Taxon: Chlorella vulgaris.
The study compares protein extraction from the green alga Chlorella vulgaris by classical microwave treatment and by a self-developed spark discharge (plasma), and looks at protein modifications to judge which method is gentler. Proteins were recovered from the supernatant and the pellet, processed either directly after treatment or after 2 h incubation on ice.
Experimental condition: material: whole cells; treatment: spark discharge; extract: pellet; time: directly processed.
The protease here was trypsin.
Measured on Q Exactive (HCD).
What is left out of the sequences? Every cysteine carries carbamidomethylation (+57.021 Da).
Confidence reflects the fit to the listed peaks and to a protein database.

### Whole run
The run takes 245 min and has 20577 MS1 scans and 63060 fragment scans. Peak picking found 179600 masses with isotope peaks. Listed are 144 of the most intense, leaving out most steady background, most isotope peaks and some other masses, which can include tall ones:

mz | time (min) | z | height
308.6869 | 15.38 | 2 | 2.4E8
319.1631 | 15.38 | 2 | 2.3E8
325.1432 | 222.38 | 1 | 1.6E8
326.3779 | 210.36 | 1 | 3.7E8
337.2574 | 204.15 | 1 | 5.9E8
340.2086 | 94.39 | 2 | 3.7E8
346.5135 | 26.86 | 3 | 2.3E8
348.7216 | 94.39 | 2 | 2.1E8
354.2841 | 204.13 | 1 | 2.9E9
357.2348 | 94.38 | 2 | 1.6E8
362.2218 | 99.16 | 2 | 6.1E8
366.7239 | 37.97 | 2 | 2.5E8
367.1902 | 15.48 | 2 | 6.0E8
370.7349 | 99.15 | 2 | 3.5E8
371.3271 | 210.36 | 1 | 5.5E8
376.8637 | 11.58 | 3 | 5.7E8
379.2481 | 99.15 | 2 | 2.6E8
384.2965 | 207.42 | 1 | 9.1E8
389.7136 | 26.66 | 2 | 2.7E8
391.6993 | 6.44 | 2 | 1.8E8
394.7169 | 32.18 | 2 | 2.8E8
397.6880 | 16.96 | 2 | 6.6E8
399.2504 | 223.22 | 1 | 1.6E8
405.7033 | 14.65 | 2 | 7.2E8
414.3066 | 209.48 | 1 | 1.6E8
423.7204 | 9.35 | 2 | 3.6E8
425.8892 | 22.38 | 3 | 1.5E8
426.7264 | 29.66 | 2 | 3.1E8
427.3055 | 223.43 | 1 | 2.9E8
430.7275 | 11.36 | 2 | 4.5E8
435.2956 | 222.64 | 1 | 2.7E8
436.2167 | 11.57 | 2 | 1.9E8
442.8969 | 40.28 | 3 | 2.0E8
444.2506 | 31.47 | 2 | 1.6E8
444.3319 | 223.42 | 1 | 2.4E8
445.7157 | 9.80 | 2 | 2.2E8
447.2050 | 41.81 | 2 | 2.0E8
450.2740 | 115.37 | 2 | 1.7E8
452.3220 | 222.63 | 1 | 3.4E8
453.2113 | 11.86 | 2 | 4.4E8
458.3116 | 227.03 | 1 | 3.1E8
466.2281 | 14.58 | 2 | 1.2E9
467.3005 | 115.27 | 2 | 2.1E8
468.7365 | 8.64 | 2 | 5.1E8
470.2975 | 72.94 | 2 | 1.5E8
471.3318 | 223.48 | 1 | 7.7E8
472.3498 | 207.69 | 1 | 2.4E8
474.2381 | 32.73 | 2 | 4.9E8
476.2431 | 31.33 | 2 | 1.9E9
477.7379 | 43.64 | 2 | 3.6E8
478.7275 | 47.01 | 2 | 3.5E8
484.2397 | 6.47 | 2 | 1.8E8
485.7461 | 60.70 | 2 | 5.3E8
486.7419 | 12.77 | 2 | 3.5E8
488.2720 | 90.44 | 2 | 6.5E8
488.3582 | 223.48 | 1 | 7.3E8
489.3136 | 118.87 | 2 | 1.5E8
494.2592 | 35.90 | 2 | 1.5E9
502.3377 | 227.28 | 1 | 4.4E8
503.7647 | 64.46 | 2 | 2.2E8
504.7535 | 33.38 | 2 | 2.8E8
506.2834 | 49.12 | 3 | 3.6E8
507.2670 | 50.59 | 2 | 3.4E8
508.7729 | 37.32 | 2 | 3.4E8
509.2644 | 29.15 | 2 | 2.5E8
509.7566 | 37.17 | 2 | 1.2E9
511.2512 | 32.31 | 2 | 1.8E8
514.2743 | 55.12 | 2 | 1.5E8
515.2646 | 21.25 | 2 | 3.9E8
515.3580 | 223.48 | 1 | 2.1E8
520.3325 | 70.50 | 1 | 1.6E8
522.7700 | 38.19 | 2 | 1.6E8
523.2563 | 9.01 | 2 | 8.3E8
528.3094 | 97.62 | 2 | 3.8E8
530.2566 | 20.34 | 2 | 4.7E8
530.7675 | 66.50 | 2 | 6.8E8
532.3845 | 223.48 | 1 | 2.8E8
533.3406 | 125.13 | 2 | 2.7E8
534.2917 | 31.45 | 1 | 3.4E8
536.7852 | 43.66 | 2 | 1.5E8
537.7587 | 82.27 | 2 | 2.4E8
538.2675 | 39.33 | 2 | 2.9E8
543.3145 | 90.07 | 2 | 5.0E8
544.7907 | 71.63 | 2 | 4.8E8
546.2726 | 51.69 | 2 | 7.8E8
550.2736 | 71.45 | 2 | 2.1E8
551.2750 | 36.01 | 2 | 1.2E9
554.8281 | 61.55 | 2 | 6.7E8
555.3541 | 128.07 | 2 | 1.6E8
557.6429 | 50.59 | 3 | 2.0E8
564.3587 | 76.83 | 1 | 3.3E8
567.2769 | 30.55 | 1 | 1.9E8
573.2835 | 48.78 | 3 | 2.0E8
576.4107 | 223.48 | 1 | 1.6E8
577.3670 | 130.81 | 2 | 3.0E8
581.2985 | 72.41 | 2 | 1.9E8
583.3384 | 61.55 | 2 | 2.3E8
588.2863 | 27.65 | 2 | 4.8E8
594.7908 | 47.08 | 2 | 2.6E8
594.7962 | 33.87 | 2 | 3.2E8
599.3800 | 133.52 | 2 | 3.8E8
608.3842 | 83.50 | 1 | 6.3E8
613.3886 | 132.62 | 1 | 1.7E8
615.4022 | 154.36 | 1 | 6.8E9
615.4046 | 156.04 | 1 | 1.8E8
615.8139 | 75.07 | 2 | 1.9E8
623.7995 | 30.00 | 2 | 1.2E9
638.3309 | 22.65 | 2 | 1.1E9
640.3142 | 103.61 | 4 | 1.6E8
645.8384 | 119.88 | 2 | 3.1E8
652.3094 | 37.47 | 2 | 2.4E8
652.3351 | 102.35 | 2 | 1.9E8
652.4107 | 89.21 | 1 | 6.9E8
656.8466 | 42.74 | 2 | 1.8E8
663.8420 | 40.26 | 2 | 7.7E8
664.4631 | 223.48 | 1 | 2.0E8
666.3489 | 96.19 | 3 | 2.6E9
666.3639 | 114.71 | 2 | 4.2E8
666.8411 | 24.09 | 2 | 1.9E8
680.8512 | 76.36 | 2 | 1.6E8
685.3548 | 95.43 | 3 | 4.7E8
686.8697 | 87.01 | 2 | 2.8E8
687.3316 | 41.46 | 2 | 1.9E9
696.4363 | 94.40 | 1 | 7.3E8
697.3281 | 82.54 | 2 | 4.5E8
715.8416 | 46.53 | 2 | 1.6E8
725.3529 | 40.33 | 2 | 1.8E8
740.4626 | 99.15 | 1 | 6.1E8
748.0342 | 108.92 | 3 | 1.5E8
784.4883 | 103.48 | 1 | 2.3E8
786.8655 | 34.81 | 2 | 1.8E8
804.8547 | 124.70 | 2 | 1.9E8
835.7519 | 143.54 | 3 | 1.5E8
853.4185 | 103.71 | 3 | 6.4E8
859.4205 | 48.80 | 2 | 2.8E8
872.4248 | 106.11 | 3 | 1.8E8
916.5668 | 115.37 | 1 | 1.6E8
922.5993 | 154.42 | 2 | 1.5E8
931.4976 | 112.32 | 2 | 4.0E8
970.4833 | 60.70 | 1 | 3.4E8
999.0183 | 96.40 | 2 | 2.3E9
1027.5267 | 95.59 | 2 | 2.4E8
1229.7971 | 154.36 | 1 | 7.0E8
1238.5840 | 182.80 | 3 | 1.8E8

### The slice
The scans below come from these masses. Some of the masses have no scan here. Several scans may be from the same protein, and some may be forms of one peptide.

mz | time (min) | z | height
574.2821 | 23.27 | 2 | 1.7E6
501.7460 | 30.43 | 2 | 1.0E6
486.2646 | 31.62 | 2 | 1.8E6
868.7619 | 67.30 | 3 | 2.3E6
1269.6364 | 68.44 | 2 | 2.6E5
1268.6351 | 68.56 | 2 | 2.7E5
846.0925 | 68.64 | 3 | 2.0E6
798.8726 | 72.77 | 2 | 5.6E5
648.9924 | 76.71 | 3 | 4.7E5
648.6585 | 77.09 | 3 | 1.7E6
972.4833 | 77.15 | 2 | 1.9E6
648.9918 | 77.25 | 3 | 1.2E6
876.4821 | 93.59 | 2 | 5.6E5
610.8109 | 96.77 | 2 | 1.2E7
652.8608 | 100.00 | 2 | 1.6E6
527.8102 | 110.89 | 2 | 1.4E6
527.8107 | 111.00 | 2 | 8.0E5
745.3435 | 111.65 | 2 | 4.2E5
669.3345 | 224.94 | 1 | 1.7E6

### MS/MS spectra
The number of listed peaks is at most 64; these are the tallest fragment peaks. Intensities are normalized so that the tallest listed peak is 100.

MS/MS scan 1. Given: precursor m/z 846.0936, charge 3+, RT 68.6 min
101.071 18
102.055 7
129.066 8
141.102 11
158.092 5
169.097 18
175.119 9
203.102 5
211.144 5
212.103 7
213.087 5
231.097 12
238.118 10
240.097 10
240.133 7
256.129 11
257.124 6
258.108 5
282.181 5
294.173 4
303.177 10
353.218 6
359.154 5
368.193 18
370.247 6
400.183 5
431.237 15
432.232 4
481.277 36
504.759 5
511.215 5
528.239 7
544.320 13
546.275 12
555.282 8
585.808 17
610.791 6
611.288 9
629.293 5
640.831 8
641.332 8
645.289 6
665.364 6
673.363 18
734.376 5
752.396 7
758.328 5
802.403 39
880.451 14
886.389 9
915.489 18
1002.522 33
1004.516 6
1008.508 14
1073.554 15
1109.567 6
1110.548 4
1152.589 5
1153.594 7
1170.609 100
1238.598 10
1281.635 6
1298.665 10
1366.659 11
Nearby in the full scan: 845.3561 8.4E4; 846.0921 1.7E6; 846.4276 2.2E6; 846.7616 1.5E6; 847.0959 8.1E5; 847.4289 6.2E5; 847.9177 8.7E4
Best match: LPAAQPSSQQTEQPASIEEIQQR - very strong
Source protein: Preprotein translocase subunit SecE (D9Q98_006550, A0A9D4TKF0)
Peak identities:
| m/z | ion |
|---|---|
| 101.07 | Imm-Q |
| 102.06 | Imm-E |
| 141.10 | int(PA-CO) |
| 158.09 | y(1)-NH3 |
| 169.10 | int(PA) |
| 175.12 | y(1) |
| 203.10 | int(TE-CO) |
| 211.14 | b(2) |
| 213.09 | int(TE-H2O) |
| 231.10 | int(TE) |
| 238.12 | int(PAS-H2O) |
| 240.10 | int(EQ-H2O) |
| 240.13 | int(PAA) |
| 256.13 | int(PAS) |
| 257.12 | int(QQ) |
| 258.11 | int(EQ) |
| 282.18 | b(3) |
| 303.18 | y(2) |
| 353.22 | b(4) |
| 359.15 | int(QTE) |
| 368.19 | int(PAAQ) |
| 400.18 | int(QPSS) |
| 431.24 | y(3) |
| 481.28 | b(5) |
| 528.24 | int(PSSQQ) |
| 544.32 | y(4) |
| 585.81 | y(10)++ |
| 640.83 | y(11)-H2O++ |
| 641.33 | y(11)-NH3++ |
| 665.36 | b(7) |
| 673.36 | y(5) |
| 734.38 | b(8)-H2O |
| 752.40 | b(8) |
| 802.40 | y(6) |
| 880.45 | b(9) |
| 915.49 | y(7) |
| 1002.52 | y(8) |
| 1008.51 | b(10) |
| 1073.55 | y(9) |
| 1109.57 | b(11) |
| 1152.59 | y(10)-H2O |
| 1153.59 | y(10)-NH3 |
| 1170.61 | y(10) |
| 1238.60 | b(12) |
| 1281.64 | y(11)-NH3 |
| 1298.67 | y(11) |
| 1366.66 | b(13) |

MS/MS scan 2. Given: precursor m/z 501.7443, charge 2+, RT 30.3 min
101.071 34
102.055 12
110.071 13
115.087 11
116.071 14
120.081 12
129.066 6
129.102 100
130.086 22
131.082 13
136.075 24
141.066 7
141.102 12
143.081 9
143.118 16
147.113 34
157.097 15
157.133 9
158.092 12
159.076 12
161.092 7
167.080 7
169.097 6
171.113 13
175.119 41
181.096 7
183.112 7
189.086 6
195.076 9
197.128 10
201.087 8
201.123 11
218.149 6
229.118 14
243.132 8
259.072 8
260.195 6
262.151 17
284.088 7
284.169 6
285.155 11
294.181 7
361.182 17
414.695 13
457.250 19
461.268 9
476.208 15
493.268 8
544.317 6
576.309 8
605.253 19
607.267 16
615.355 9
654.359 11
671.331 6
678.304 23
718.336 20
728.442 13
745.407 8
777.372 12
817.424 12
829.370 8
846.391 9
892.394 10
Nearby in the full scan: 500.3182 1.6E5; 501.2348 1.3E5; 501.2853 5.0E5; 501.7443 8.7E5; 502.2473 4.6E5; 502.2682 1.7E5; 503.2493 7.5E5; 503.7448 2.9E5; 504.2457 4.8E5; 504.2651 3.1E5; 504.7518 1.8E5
Best match: GVQLEDADR - very strong
Source protein: Ferredoxin--nitrite reductase, chloroplastic (D9Q98_009256, A0A9D4TP38)
Peak identities:
| m/z | ion |
|---|---|
| 101.07 | Imm-Q |
| 102.06 | Imm-E |
| 129.10 | a(2) |
| 157.10 | b(2) |
| 158.09 | y(1)-NH3 |
| 175.12 | y(1) |
| 285.16 | b(3) |
| 361.18 | y(3) |
| 414.70 | y(7)-H2O++ |
| 476.21 | y(4) |
| 605.25 | y(5) |
| 718.34 | y(6) |
| 829.37 | y(7)-NH3 |
| 846.39 | y(7) |

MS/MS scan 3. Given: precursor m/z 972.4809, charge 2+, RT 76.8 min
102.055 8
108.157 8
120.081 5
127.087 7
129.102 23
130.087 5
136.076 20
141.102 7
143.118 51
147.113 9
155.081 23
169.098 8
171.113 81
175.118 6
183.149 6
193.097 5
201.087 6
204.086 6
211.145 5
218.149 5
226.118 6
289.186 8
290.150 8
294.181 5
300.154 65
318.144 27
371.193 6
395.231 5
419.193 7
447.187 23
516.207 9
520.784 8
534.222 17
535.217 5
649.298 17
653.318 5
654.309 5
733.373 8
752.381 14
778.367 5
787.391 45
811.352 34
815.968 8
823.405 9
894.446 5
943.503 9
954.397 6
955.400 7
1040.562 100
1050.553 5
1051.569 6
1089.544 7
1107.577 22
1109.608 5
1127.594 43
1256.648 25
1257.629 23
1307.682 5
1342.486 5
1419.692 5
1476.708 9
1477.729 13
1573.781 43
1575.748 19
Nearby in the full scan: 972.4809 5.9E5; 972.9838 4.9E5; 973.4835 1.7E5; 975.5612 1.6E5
Best match: AVEAPGYESPPLSEEVAAK - very strong
Source protein: Ferredoxin--nitrite reductase, chloroplastic (D9Q98_009256, A0A9D4TP38)
Peak identities:
| m/z | ion |
|---|---|
| 102.06 | Imm-E |
| 127.09 | int(PG-CO) |
| 129.10 | y(1)-H2O |
| 130.09 | y(1)-NH3 |
| 136.08 | Imm-Y |
| 141.10 | int(AP-CO) |
| 143.12 | a(2) |
| 147.11 | y(1) |
| 155.08 | int(PG) |
| 169.10 | int(AP) |
| 171.11 | b(2) |
| 183.15 | int(PL-CO) |
| 201.09 | int(EA) |
| 211.15 | int(PL) |
| 218.15 | y(2) |
| 226.12 | int(APG) |
| 289.19 | y(3) |
| 300.15 | b(3) |
| 318.14 | int(PGY) |
| 371.19 | b(4) |
| 395.23 | int(SPPL) |
| 447.19 | int(PGYE) |
| 520.78 | y(10)++ |
| 534.22 | int(PGYES) |
| 653.32 | int(PPLSEE) |
| 733.37 | y(7) |
| 787.39 | y(15)++ |
| 943.50 | y(9) |
| 1040.56 | y(10) |
| 1127.59 | y(11) |
| 1256.65 | y(12) |
| 1419.69 | y(13) |
| 1476.71 | y(14) |
| 1573.78 | y(15) |

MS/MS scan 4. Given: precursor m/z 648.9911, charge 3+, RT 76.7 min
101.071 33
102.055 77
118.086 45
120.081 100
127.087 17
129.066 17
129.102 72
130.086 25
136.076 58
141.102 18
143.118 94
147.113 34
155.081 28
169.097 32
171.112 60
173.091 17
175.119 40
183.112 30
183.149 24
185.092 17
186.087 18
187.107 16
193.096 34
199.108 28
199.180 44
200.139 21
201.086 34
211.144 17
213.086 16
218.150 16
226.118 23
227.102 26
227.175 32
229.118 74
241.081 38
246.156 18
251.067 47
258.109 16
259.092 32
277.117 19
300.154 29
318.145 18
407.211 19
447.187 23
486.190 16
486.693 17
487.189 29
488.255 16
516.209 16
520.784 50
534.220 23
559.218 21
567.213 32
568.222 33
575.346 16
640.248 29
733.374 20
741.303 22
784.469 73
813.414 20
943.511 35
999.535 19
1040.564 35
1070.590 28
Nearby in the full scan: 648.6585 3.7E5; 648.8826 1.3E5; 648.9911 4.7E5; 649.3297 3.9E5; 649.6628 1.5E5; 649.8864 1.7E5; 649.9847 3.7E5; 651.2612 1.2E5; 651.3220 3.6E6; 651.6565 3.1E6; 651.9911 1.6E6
Best match: AVEAPGYESPPLSEEVAAK via the M+1 peak - strong
Source protein: Ferredoxin--nitrite reductase, chloroplastic (D9Q98_009256, A0A9D4TP38)
Peak identities:
| m/z | ion |
|---|---|
| 102.06 | Imm-E |
| 129.10 | y(1)-H2O |
| 130.09 | y(1)-NH3 |
| 136.08 | Imm-Y |
| 143.12 | a(2) |
| 147.11 | y(1) |
| 171.11 | b(2) |
| 200.14 | y(2)-H2O |
| 218.15 | y(2) |
| 226.12 | int(APG) |
| 300.15 | b(3) |
| 318.15 | int(PGY) |
| 447.19 | int(PGYE) |
| 520.78 | y(10)++ |
| 534.22 | int(PGYES) |
| 733.37 | y(7) |
| 943.51 | y(9) |
| 1040.56 | y(10) |

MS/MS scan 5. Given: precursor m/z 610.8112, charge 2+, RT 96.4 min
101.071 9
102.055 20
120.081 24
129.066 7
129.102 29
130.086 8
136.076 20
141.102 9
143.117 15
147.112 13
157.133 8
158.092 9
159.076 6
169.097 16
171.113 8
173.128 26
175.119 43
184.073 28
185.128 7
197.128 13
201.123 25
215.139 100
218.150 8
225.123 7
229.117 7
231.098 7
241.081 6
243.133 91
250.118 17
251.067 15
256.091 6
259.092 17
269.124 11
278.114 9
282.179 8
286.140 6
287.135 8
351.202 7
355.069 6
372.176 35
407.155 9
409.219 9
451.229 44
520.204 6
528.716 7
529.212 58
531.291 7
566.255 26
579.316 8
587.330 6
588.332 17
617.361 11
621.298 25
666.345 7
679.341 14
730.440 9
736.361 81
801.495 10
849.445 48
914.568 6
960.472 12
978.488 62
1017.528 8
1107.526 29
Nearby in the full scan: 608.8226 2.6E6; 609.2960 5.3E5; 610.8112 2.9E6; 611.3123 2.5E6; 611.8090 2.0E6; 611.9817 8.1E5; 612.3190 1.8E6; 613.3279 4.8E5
Best match: IEELGLDFER - very strong
Source protein: Ferredoxin--nitrite reductase, chloroplastic (D9Q98_009256, A0A9D4TP38)
Peak identities:
| m/z | ion |
|---|---|
| 102.06 | Imm-E |
| 120.08 | Imm-F |
| 143.12 | int(LG-CO) |
| 158.09 | y(1)-NH3 |
| 171.11 | int(LG) |
| 175.12 | y(1) |
| 201.12 | int(LD-CO) |
| 215.14 | a(2) |
| 225.12 | b(2)-H2O |
| 229.12 | int(LD) |
| 231.10 | int(EE-CO) |
| 241.08 | int(EE-H2O) |
| 243.13 | b(2) |
| 259.09 | int(EE) |
| 286.14 | int(GLD) |
| 287.14 | y(2)-NH3 |
| 372.18 | b(3) |
| 451.23 | y(3) |
| 566.26 | y(4) |
| 679.34 | y(5) |
| 736.36 | y(6) |
| 849.45 | y(7) |
| 960.47 | y(8)-H2O |
| 978.49 | y(8) |
| 1107.53 | y(9) |
Probably co-isolated: NYEADSAPALALNATIAK (3+, m/z 611.65): y(1) 147.11, y(2) 218.15, b(2) 278.11, b(3) 407.16, y(6) 617.36, y(7) 730.44, y(9) 914.57

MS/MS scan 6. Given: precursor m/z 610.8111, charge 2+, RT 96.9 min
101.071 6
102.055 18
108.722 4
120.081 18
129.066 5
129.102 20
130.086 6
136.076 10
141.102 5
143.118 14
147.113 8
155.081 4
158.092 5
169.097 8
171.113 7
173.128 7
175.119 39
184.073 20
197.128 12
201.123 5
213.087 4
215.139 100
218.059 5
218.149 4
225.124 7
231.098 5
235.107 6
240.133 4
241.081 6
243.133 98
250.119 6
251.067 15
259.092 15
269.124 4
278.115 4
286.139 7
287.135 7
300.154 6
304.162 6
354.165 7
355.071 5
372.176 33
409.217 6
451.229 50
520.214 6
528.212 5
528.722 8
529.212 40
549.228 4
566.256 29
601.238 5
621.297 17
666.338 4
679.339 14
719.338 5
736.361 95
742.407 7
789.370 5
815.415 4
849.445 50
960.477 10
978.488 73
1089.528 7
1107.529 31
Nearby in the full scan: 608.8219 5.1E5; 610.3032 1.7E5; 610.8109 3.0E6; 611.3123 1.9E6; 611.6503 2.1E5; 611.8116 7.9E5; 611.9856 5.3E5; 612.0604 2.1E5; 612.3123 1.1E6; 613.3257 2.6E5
The same precursor as scan 5. The peaks in common include scan 5's y(1), y(3), y(4), y(5), y(6), y(7), y(8) and y(9).
Best match: IEELGLDFER - very strong
Source protein: Ferredoxin--nitrite reductase, chloroplastic (D9Q98_009256, A0A9D4TP38)
Peak identities:
| m/z | ion |
|---|---|
| 102.06 | Imm-E |
| 120.08 | Imm-F |
| 143.12 | int(LG-CO) |
| 158.09 | y(1)-NH3 |
| 171.11 | int(LG) |
| 175.12 | y(1) |
| 215.14 | a(2) |
| 225.12 | b(2)-H2O |
| 231.10 | int(EE-CO) |
| 241.08 | int(EE-H2O) |
| 243.13 | b(2) |
| 259.09 | int(EE) |
| 286.14 | int(GLD) |
| 287.14 | y(2)-NH3 |
| 300.15 | int(ELG) |
| 304.16 | y(2) |
| 354.17 | b(3)-H2O |
| 372.18 | b(3) |
| 451.23 | y(3) |
| 549.23 | y(4)-NH3 |
| 566.26 | y(4) |
| 679.34 | y(5) |
| 719.34 | y(6)-NH3 |
| 736.36 | y(6) |
| 849.45 | y(7) |
| 960.48 | y(8)-H2O |
| 978.49 | y(8) |
| 1089.53 | y(9)-H2O |
| 1107.53 | y(9) |

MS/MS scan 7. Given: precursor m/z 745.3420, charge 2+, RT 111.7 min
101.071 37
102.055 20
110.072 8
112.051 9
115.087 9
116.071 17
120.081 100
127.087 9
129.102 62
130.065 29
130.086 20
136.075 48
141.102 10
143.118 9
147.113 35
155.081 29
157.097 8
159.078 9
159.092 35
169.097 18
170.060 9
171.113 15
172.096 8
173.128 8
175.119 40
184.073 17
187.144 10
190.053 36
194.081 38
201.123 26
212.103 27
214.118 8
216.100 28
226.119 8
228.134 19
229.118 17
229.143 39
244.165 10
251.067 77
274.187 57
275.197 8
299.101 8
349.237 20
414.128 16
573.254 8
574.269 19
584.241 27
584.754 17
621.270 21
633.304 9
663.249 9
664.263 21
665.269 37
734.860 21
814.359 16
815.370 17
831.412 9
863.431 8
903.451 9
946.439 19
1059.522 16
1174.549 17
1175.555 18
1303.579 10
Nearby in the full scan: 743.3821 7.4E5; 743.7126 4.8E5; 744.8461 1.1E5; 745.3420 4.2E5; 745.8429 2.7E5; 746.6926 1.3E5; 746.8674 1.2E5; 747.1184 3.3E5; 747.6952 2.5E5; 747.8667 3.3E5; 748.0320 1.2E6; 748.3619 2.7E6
Best match: WEDLDLDDVDVR - strong
Source protein: Ferredoxin--nitrite reductase, chloroplastic (D9Q98_009256, A0A9D4TP38)
Peak identities:
| m/z | ion |
|---|---|
| 102.06 | Imm-E |
| 159.09 | Imm-W |
| 175.12 | y(1) |
| 274.19 | y(2) |
| 831.41 | y(7) |
| 946.44 | y(8) |
| 1059.52 | y(9) |
| 1174.55 | y(10) |
| 1175.56 | y(10) M+1 |
| 1303.58 | y(11) |

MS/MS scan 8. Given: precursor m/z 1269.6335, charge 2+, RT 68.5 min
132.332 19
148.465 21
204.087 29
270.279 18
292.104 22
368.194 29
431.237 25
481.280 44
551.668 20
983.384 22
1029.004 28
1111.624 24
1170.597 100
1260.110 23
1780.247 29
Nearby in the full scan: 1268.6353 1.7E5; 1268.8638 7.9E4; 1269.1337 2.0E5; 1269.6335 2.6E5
Best match: LPAAQPSSQQTEQPASIEEIQQR via the M+2 peak - very weak or LPAAQPSSQ(+0.98)QTEQPASIEEIQQR via the M+1 peak - very weak or LPAAQPSSQQTEQ(+0.98)PASIEEIQQR via the M+1 peak - very weak or LPAAQPSSQQ(+0.98)TEQPASIEEIQQR via the M+1 peak - very weak
Source protein: Preprotein translocase subunit SecE (D9Q98_006550, A0A9D4TKF0), if the peptide is right
Peak identities under the best match:
| m/z | ion |
|---|---|
| 368.19 | int(PAAQ) |
| 431.24 | y(3) |
| 481.28 | b(5) |
| 1170.60 | y(10) |
| 1260.11 | parent-NH3++ |

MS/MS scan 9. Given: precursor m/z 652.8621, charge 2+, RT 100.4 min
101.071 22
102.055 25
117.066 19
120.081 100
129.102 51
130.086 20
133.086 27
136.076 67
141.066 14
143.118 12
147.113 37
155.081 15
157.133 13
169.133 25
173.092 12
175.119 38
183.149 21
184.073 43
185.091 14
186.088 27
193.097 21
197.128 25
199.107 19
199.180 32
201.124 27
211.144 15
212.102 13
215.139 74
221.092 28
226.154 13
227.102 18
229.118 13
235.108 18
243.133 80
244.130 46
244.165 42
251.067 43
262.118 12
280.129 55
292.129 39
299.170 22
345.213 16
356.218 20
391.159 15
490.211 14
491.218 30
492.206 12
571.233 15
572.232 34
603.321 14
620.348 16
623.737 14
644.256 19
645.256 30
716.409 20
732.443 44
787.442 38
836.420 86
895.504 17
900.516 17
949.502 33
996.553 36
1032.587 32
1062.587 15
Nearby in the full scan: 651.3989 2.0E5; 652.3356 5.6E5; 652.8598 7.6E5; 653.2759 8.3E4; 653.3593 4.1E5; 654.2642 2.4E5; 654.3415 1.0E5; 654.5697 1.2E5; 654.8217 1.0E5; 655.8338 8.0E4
Best match: ELLISEFGATPK - strong
Source protein: Ferredoxin--nitrite reductase, chloroplastic (D9Q98_009256, A0A9D4TP38)
Peak identities:
| m/z | ion |
|---|---|
| 102.06 | a(1) |
| 120.08 | Imm-F |
| 129.10 | y(1)-H2O |
| 130.09 | y(1)-NH3 |
| 147.11 | y(1) |
| 215.14 | a(2) |
| 226.15 | y(2)-H2O |
| 243.13 | b(2) |
| 244.17 | y(2) |
| 345.21 | y(3) |
| 356.22 | b(3) |
| 603.32 | y(6)-NH3 |
| 620.35 | y(6) |
| 836.42 | y(8) |
| 949.50 | y(9) |
| 1062.59 | y(10) |

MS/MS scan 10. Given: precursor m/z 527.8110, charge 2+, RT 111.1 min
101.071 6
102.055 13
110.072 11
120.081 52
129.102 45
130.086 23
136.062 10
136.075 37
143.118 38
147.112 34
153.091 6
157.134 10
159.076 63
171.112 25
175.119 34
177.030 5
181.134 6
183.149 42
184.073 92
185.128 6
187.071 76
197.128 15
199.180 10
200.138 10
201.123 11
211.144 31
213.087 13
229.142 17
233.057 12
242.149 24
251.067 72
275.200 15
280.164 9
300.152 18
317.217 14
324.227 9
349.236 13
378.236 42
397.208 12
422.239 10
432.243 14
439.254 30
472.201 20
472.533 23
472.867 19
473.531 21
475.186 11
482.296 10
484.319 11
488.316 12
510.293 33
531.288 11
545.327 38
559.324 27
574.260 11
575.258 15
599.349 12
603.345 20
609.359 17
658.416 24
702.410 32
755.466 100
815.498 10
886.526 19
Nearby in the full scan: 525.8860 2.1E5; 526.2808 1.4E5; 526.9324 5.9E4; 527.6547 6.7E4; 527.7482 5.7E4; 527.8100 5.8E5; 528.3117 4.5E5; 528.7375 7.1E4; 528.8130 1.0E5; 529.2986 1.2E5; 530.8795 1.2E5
Best match: DALPLLDAVK - very strong
Source protein: beta-galactosidase (D9Q98_002644, A0A9D4YZ15)
Peak identities:
| m/z | ion |
|---|---|
| 129.10 | y(1)-H2O |
| 130.09 | y(1)-NH3 |
| 147.11 | y(1) |
| 159.08 | a(2) |
| 187.07 | b(2) |
| 300.15 | b(3) |
| 317.22 | y(3) |
| 324.23 | int(LPL) |
| 378.24 | y(7)++ |
| 397.21 | b(4) |
| 432.24 | y(4) |
| 439.25 | int(PLLD) |
| 482.30 | a(5) |
| 510.29 | b(5) |
| 545.33 | y(5) |
| 609.36 | int(PLLDAV) |
| 658.42 | y(6) |
| 755.47 | y(7) |

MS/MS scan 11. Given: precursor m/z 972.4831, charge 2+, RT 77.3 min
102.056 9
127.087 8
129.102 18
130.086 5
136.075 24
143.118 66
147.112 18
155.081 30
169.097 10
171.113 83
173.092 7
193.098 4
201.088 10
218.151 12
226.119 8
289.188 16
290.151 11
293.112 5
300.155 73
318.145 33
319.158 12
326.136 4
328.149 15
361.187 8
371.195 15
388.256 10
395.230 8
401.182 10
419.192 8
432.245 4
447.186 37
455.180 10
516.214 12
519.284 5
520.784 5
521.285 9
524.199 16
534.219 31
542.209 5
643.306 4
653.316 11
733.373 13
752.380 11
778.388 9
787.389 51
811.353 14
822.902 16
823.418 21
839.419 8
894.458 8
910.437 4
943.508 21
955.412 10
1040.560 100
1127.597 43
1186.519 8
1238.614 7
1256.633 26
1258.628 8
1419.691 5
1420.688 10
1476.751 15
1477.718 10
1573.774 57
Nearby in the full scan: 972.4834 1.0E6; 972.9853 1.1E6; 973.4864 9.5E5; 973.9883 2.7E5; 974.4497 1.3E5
Same precursor as scan 3. The peaks in common include scan 3's y(9), y(10), y(10)++, y(11), y(12), y(13), y(15) and y(15)++.
Best match: AVEAPGYESPPLSEEVAAK - very strong
Source protein: Ferredoxin--nitrite reductase, chloroplastic (D9Q98_009256, A0A9D4TP38)
Peak identities:
| m/z | ion |
|---|---|
| 102.06 | Imm-E |
| 127.09 | int(PG-CO) |
| 129.10 | y(1)-H2O |
| 130.09 | y(1)-NH3 |
| 136.08 | Imm-Y |
| 143.12 | a(2) |
| 147.11 | y(1) |
| 155.08 | int(PG) |
| 169.10 | int(AP) |
| 171.11 | b(2) |
| 173.09 | int(EA-CO) |
| 201.09 | int(EA) |
| 218.15 | y(2) |
| 226.12 | int(APG) |
| 289.19 | y(3) |
| 293.11 | int(YE) |
| 300.16 | b(3) |
| 318.15 | int(PGY) |
| 371.20 | b(4) |
| 388.26 | y(4) |
| 395.23 | int(SPPL) |
| 447.19 | int(PGYE) |
| 520.78 | y(10)++ |
| 534.22 | int(PGYES) |
| 653.32 | int(PPLSEE) |
| 733.37 | y(7) |
| 778.39 | y(15)-H2O++ |
| 787.39 | y(15)++ |
| 822.90 | y(16)++ |
| 943.51 | y(9) |
| 1040.56 | y(10) |
| 1127.60 | y(11) |
| 1238.61 | y(12)-H2O |
| 1256.63 | y(12) |
| 1419.69 | y(13) |
| 1573.77 | y(15) |

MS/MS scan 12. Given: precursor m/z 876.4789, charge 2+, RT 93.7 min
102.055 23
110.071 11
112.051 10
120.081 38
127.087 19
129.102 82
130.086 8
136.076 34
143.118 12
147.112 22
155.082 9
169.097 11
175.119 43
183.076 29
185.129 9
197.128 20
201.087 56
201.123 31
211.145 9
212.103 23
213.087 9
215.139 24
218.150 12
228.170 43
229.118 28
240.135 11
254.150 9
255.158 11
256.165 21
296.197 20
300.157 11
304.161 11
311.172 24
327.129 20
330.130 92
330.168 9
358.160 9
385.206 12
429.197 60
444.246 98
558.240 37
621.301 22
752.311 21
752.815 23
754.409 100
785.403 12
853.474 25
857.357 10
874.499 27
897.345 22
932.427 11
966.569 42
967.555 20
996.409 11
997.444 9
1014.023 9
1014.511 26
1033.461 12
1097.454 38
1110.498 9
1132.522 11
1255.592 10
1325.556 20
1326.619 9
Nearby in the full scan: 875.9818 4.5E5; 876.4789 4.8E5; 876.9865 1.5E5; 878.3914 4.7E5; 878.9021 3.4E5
Best match: LTVEENVIVPNVPEAK via the M+1 peak - strong
Source protein: Ferredoxin--nitrite reductase, chloroplastic (D9Q98_009256, A0A9D4TP38)
Peak identities:
| m/z | ion |
|---|---|
| 102.06 | Imm-E |
| 129.10 | y(1)-H2O |
| 130.09 | y(1)-NH3 |
| 147.11 | y(1) |
| 197.13 | b(2)-H2O |
| 201.12 | y(2)-NH3 |
| 215.14 | b(2) |
| 218.15 | y(2) |
| 296.20 | b(3)-H2O |
| 311.17 | int(VPN) |
| 330.17 | y(3)-NH3 |
| 358.16 | int(VEE) |
| 444.25 | y(4) |
| 754.41 | y(7) |
| 785.40 | b(7) |
| 853.47 | y(8) |
| 966.57 | y(9) |

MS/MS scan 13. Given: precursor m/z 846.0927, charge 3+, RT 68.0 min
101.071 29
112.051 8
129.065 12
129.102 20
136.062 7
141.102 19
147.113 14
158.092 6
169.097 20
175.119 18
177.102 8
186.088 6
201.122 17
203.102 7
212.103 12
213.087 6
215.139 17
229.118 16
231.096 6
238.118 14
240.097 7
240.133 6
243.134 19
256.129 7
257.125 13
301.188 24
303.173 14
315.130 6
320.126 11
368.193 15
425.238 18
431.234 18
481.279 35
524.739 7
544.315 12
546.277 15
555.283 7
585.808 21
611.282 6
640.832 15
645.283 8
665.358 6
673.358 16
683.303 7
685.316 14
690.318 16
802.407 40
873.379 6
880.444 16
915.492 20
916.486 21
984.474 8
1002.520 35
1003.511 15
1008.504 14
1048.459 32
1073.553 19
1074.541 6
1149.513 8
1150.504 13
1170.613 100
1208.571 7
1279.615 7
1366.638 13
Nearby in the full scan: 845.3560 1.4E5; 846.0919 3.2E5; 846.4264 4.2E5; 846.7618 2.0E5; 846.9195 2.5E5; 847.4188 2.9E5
The same precursor as scan 1. Recurring here: that scan's y(4), y(5), y(6), y(7), y(8), y(9), y(10) and y(10)++.
Best match: LPAAQPSSQQTEQPASIEEIQQR - very strong
Source protein: Preprotein translocase subunit SecE (D9Q98_006550, A0A9D4TKF0)
Peak identities:
| m/z | ion |
|---|---|
| 101.07 | Imm-Q |
| 141.10 | int(PA-CO) |
| 158.09 | y(1)-NH3 |
| 169.10 | int(PA) |
| 175.12 | y(1) |
| 201.12 | int(SI) |
| 203.10 | int(TE-CO) |
| 213.09 | int(TE-H2O) |
| 215.14 | int(IE-CO) |
| 231.10 | int(TE) |
| 238.12 | int(PAS-H2O) |
| 240.13 | int(PAA) |
| 243.13 | int(IE) |
| 256.13 | int(PAS) |
| 257.13 | int(QQ) |
| 303.17 | y(2) |
| 368.19 | int(PAAQ) |
| 431.23 | y(3) |
| 481.28 | b(5) |
| 544.32 | y(4) |
| 585.81 | y(10)++ |
| 640.83 | y(11)-H2O++ |
| 665.36 | b(7) |
| 673.36 | y(5) |
| 802.41 | y(6) |
| 880.44 | b(9) |
| 915.49 | y(7) |
| 1002.52 | y(8) |
| 1008.50 | b(10) |
| 1073.55 | y(9) |
| 1170.61 | y(10) |
| 1366.64 | b(13) |

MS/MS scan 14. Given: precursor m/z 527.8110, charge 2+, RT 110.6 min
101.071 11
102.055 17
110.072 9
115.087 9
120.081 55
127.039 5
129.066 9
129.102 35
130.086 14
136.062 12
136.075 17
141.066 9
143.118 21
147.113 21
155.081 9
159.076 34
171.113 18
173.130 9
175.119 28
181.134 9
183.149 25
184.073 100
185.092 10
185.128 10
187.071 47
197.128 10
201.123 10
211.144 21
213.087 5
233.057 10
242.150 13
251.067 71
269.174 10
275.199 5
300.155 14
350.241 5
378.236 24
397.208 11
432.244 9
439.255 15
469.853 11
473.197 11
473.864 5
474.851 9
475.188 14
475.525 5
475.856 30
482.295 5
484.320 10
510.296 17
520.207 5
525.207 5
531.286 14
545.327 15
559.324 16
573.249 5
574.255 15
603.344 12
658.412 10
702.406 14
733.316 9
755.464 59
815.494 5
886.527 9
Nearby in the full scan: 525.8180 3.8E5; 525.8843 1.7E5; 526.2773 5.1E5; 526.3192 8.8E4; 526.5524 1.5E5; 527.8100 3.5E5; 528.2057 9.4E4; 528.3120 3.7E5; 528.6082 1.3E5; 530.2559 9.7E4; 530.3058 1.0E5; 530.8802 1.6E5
Same precursor as scan 10. The peaks in common include scan 10's b(4), b(5), y(1), y(4), y(5), y(6), y(7) and y(7)++.
Best match: DALPLLDAVK - very strong
Source protein: beta-galactosidase (D9Q98_002644, A0A9D4YZ15)
Peak identities:
| m/z | ion |
|---|---|
| 129.10 | y(1)-H2O |
| 130.09 | y(1)-NH3 |
| 147.11 | y(1) |
| 159.08 | a(2) |
| 187.07 | b(2) |
| 300.16 | b(3) |
| 378.24 | y(7)++ |
| 397.21 | b(4) |
| 432.24 | y(4) |
| 439.26 | int(PLLD) |
| 482.30 | a(5) |
| 510.30 | b(5) |
| 545.33 | y(5) |
| 658.41 | y(6) |
| 755.46 | y(7) |

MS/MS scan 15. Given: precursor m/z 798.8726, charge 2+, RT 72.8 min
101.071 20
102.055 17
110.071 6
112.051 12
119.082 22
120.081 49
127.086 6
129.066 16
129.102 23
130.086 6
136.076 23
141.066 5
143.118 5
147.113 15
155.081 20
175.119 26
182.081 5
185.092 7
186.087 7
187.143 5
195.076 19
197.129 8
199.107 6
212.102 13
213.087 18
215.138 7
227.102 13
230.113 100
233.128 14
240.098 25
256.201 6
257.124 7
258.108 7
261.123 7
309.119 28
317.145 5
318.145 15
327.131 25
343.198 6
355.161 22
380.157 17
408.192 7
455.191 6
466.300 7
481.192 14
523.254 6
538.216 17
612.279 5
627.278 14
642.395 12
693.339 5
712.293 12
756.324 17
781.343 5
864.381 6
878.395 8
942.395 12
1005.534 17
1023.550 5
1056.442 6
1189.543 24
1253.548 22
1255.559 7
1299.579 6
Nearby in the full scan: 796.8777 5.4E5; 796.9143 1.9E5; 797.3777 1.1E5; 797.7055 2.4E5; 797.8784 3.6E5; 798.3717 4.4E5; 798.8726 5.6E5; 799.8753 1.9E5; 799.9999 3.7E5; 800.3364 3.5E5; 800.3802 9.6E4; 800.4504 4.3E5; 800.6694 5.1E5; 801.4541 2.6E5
Best match: TQLPDIM(+15.99)EEYGQR via the M+1 peak - moderate
Source protein: beta-galactosidase (D9Q98_002644, A0A9D4YZ15), if the peptide is right
Peak identities:
| m/z | ion |
|---|---|
| 101.07 | Imm-Q |
| 102.06 | Imm-E |
| 136.08 | Imm-Y |
| 175.12 | y(1) |
| 212.10 | b(2)-H2O |
| 213.09 | b(2)-NH3 |
| 230.11 | b(2) |
| 343.20 | b(3) |
| 627.28 | y(10)++ |
| 781.34 | y(6) |
| 864.38 | y(7)-CH4SO |
| 1189.54 | y(10)-CH4SO |
| 1253.55 | y(10) |

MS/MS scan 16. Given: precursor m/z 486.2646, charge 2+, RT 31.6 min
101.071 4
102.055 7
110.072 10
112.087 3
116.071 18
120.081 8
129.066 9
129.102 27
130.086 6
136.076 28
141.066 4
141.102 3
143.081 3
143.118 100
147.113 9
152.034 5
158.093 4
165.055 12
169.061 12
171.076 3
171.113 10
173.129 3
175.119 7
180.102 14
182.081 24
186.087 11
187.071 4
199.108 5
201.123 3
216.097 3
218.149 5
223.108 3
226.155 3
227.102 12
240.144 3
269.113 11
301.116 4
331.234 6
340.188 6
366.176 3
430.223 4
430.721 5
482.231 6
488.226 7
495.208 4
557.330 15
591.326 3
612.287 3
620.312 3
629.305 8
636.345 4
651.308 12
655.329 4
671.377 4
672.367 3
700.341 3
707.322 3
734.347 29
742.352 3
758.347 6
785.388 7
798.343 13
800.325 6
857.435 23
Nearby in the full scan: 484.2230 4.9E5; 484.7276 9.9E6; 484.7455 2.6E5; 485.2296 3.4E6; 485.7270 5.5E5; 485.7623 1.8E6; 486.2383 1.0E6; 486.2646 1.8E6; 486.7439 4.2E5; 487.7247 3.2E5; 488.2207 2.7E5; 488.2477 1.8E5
Best match: IGENPELAK via the M+1 peak - very strong
Source protein: Ferredoxin--nitrite reductase, chloroplastic (D9Q98_009256, A0A9D4TP38)
Peak identities:
| m/z | ion |
|---|---|
| 102.06 | Imm-E |
| 129.10 | y(1)-H2O |
| 130.09 | y(1)-NH3 |
| 143.12 | a(2) |
| 147.11 | y(1) |
| 171.11 | b(2) |
| 201.12 | y(2)-NH3 |
| 218.15 | y(2) |
| 301.12 | int(GEN) |
| 331.23 | y(3) |
| 340.19 | int(PEL) |
| 557.33 | y(5) |
| 671.38 | y(6) |
| 857.44 | y(8) |

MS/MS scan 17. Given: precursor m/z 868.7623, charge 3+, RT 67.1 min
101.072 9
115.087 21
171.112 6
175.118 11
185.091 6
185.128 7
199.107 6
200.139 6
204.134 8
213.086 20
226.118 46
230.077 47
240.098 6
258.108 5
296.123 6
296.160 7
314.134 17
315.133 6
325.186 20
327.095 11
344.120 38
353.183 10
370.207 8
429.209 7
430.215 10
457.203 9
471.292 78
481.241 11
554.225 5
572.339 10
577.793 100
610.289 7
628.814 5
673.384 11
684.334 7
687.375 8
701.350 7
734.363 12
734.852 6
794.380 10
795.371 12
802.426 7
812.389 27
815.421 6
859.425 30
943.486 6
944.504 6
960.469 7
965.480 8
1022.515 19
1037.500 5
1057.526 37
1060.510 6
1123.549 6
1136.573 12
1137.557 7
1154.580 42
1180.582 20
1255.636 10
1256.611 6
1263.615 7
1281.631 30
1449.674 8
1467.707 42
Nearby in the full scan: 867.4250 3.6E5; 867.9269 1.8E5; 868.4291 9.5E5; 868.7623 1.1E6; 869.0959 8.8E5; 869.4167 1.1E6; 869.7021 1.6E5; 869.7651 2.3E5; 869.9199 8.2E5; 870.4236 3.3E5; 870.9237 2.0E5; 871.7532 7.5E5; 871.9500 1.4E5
Best match: QLQQEGQPQVPDTPPTPSAATQER via the M+1 peak - strong
Source protein: Preprotein translocase subunit SecE (D9Q98_006550, A0A9D4TKF0)
Peak identities:
| m/z | ion |
|---|---|
| 101.07 | a(1) |
| 171.11 | int(TP-CO) |
| 175.12 | y(1) |
| 185.09 | int(PS) |
| 199.11 | int(TP) |
| 213.09 | int(PD) |
| 226.12 | int(QP) |
| 240.10 | int(QE-H2O) |
| 258.11 | int(QE) |
| 296.12 | int(PDT-H2O) |
| 296.16 | int(TPP) |
| 314.13 | int(PDT) |
| 325.19 | int(PQV) |
| 353.18 | b(3)-NH3 |
| 370.21 | b(3) |
| 430.22 | y(8)++ |
| 481.24 | b(4)-NH3 |
| 577.79 | y(11)++ |
| 610.29 | b(5)-NH3 |
| 684.33 | b(6) |
| 734.36 | y(14)++ |
| 794.38 | b(7)-H2O |
| 795.37 | b(7)-NH3 |
| 812.39 | b(7) |
| 859.43 | y(8) |
| 960.47 | y(9) |
| 1037.50 | b(9) |
| 1057.53 | y(10) |
| 1136.57 | b(10) |
| 1137.56 | y(11)-NH3 |
| 1154.58 | y(11) |
| 1255.64 | y(12) |
| 1449.67 | b(13) |
| 1467.71 | y(14) |

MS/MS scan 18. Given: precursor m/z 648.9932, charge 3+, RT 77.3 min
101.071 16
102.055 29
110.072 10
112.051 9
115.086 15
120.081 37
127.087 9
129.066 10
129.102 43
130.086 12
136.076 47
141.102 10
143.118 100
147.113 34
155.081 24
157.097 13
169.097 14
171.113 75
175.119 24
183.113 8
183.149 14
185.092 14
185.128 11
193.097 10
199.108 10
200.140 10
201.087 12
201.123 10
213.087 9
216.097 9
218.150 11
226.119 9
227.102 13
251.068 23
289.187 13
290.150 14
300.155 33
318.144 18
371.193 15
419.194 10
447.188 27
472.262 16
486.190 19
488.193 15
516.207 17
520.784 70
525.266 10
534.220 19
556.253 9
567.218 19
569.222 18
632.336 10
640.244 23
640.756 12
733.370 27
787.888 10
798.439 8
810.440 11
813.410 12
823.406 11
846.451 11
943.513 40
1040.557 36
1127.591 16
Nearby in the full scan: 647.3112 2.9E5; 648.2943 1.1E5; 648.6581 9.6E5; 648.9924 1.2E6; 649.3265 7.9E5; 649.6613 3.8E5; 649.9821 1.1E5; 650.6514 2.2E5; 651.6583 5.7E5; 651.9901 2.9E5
Best match: AVEAPGYESPPLSEEVAAK via the M+1 peak - very strong
Source protein: Ferredoxin--nitrite reductase, chloroplastic (D9Q98_009256, A0A9D4TP38)
Peak identities:
| m/z | ion |
|---|---|
| 102.06 | Imm-E |
| 127.09 | int(PG-CO) |
| 129.10 | y(1)-H2O |
| 130.09 | y(1)-NH3 |
| 136.08 | Imm-Y |
| 141.10 | int(AP-CO) |
| 143.12 | a(2) |
| 147.11 | y(1) |
| 155.08 | int(PG) |
| 157.10 | int(SP-CO) |
| 169.10 | int(AP) |
| 171.11 | b(2) |
| 185.09 | int(SP) |
| 200.14 | y(2)-H2O |
| 201.09 | int(EA) |
| 201.12 | y(2)-NH3 |
| 218.15 | y(2) |
| 226.12 | int(APG) |
| 289.19 | y(3) |
| 300.16 | b(3) |
| 318.14 | int(PGY) |
| 371.19 | b(4) |
| 447.19 | int(PGYE) |
| 472.26 | y(9)++ |
| 520.78 | y(10)++ |
| 525.27 | b(6) |
| 534.22 | int(PGYES) |
| 733.37 | y(7) |
| 846.45 | y(8) |
| 943.51 | y(9) |
| 1040.56 | y(10) |
| 1127.59 | y(11) |

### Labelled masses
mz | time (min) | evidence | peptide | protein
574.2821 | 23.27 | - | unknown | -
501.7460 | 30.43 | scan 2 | GVQLEDADR | Ferredoxin--nitrite reductase, chloroplastic (A0A9D4TP38)
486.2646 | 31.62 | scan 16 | IGENPELAK via the M+1 peak | Ferredoxin--nitrite reductase, chloroplastic (A0A9D4TP38)
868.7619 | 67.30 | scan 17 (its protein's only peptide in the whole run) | QLQQEGQPQVPDTPPTPSAATQER via the M+1 peak | Preprotein translocase subunit SecE (A0A9D4TKF0) (rests on one peptide)
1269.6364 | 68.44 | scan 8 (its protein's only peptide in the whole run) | LPAAQPSSQQTEQPASIEEIQQR via the M+2 peak (only a guess) | Preprotein translocase subunit SecE (A0A9D4TKF0), if the peptide is right (rests on one peptide)
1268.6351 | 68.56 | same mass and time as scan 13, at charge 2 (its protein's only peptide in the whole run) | LPAAQPSSQQTEQPASIEEIQQR | Preprotein translocase subunit SecE (A0A9D4TKF0) (rests on one peptide)
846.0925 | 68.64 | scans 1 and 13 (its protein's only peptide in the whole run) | LPAAQPSSQQTEQPASIEEIQQR | Preprotein translocase subunit SecE (A0A9D4TKF0) (rests on one peptide)
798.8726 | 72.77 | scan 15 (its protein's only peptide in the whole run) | TQLPDIM(+15.99)EEYGQR via the M+1 peak (uncertain) | beta-galactosidase (A0A9D4YZ15), if the peptide is right (rests on one peptide)
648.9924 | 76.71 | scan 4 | AVEAPGYESPPLSEEVAAK via the M+1 peak | Ferredoxin--nitrite reductase, chloroplastic (A0A9D4TP38)
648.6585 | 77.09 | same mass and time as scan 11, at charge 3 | AVEAPGYESPPLSEEVAAK | Ferredoxin--nitrite reductase, chloroplastic (A0A9D4TP38)
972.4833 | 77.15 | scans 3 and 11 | AVEAPGYESPPLSEEVAAK | Ferredoxin--nitrite reductase, chloroplastic (A0A9D4TP38)
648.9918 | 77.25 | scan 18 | AVEAPGYESPPLSEEVAAK via the M+1 peak | Ferredoxin--nitrite reductase, chloroplastic (A0A9D4TP38)
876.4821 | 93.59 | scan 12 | LTVEENVIVPNVPEAK via the M+1 peak | Ferredoxin--nitrite reductase, chloroplastic (A0A9D4TP38)
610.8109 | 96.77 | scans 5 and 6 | IEELGLDFER | Ferredoxin--nitrite reductase, chloroplastic (A0A9D4TP38)
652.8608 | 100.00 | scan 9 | ELLISEFGATPK | Ferredoxin--nitrite reductase, chloroplastic (A0A9D4TP38)
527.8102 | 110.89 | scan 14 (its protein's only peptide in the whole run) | DALPLLDAVK | beta-galactosidase (A0A9D4YZ15) (rests on one peptide)
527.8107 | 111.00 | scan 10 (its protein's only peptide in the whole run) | DALPLLDAVK | beta-galactosidase (A0A9D4YZ15) (rests on one peptide)
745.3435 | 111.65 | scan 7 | WEDLDLDDVDVR | Ferredoxin--nitrite reductase, chloroplastic (A0A9D4TP38)
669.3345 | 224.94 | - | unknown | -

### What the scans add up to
- Scans 1, 13 and 17: 2 peptides of Preprotein translocase subunit SecE (D9Q98_006550, A0A9D4TKF0). These scans cover residues 8-54 of its 123 residues. Scan 8 may belong here too.
- Scans 2, 3, 4, 5, 6, 7, 9, 11, 12, 16 and 18: 7 peptides of Ferredoxin--nitrite reductase, chloroplastic (D9Q98_009256, A0A9D4TP38). These scans cover residues 36-64, 116-127, 188-196, 436-451, 556-564 and 581-592 of its 609 residues.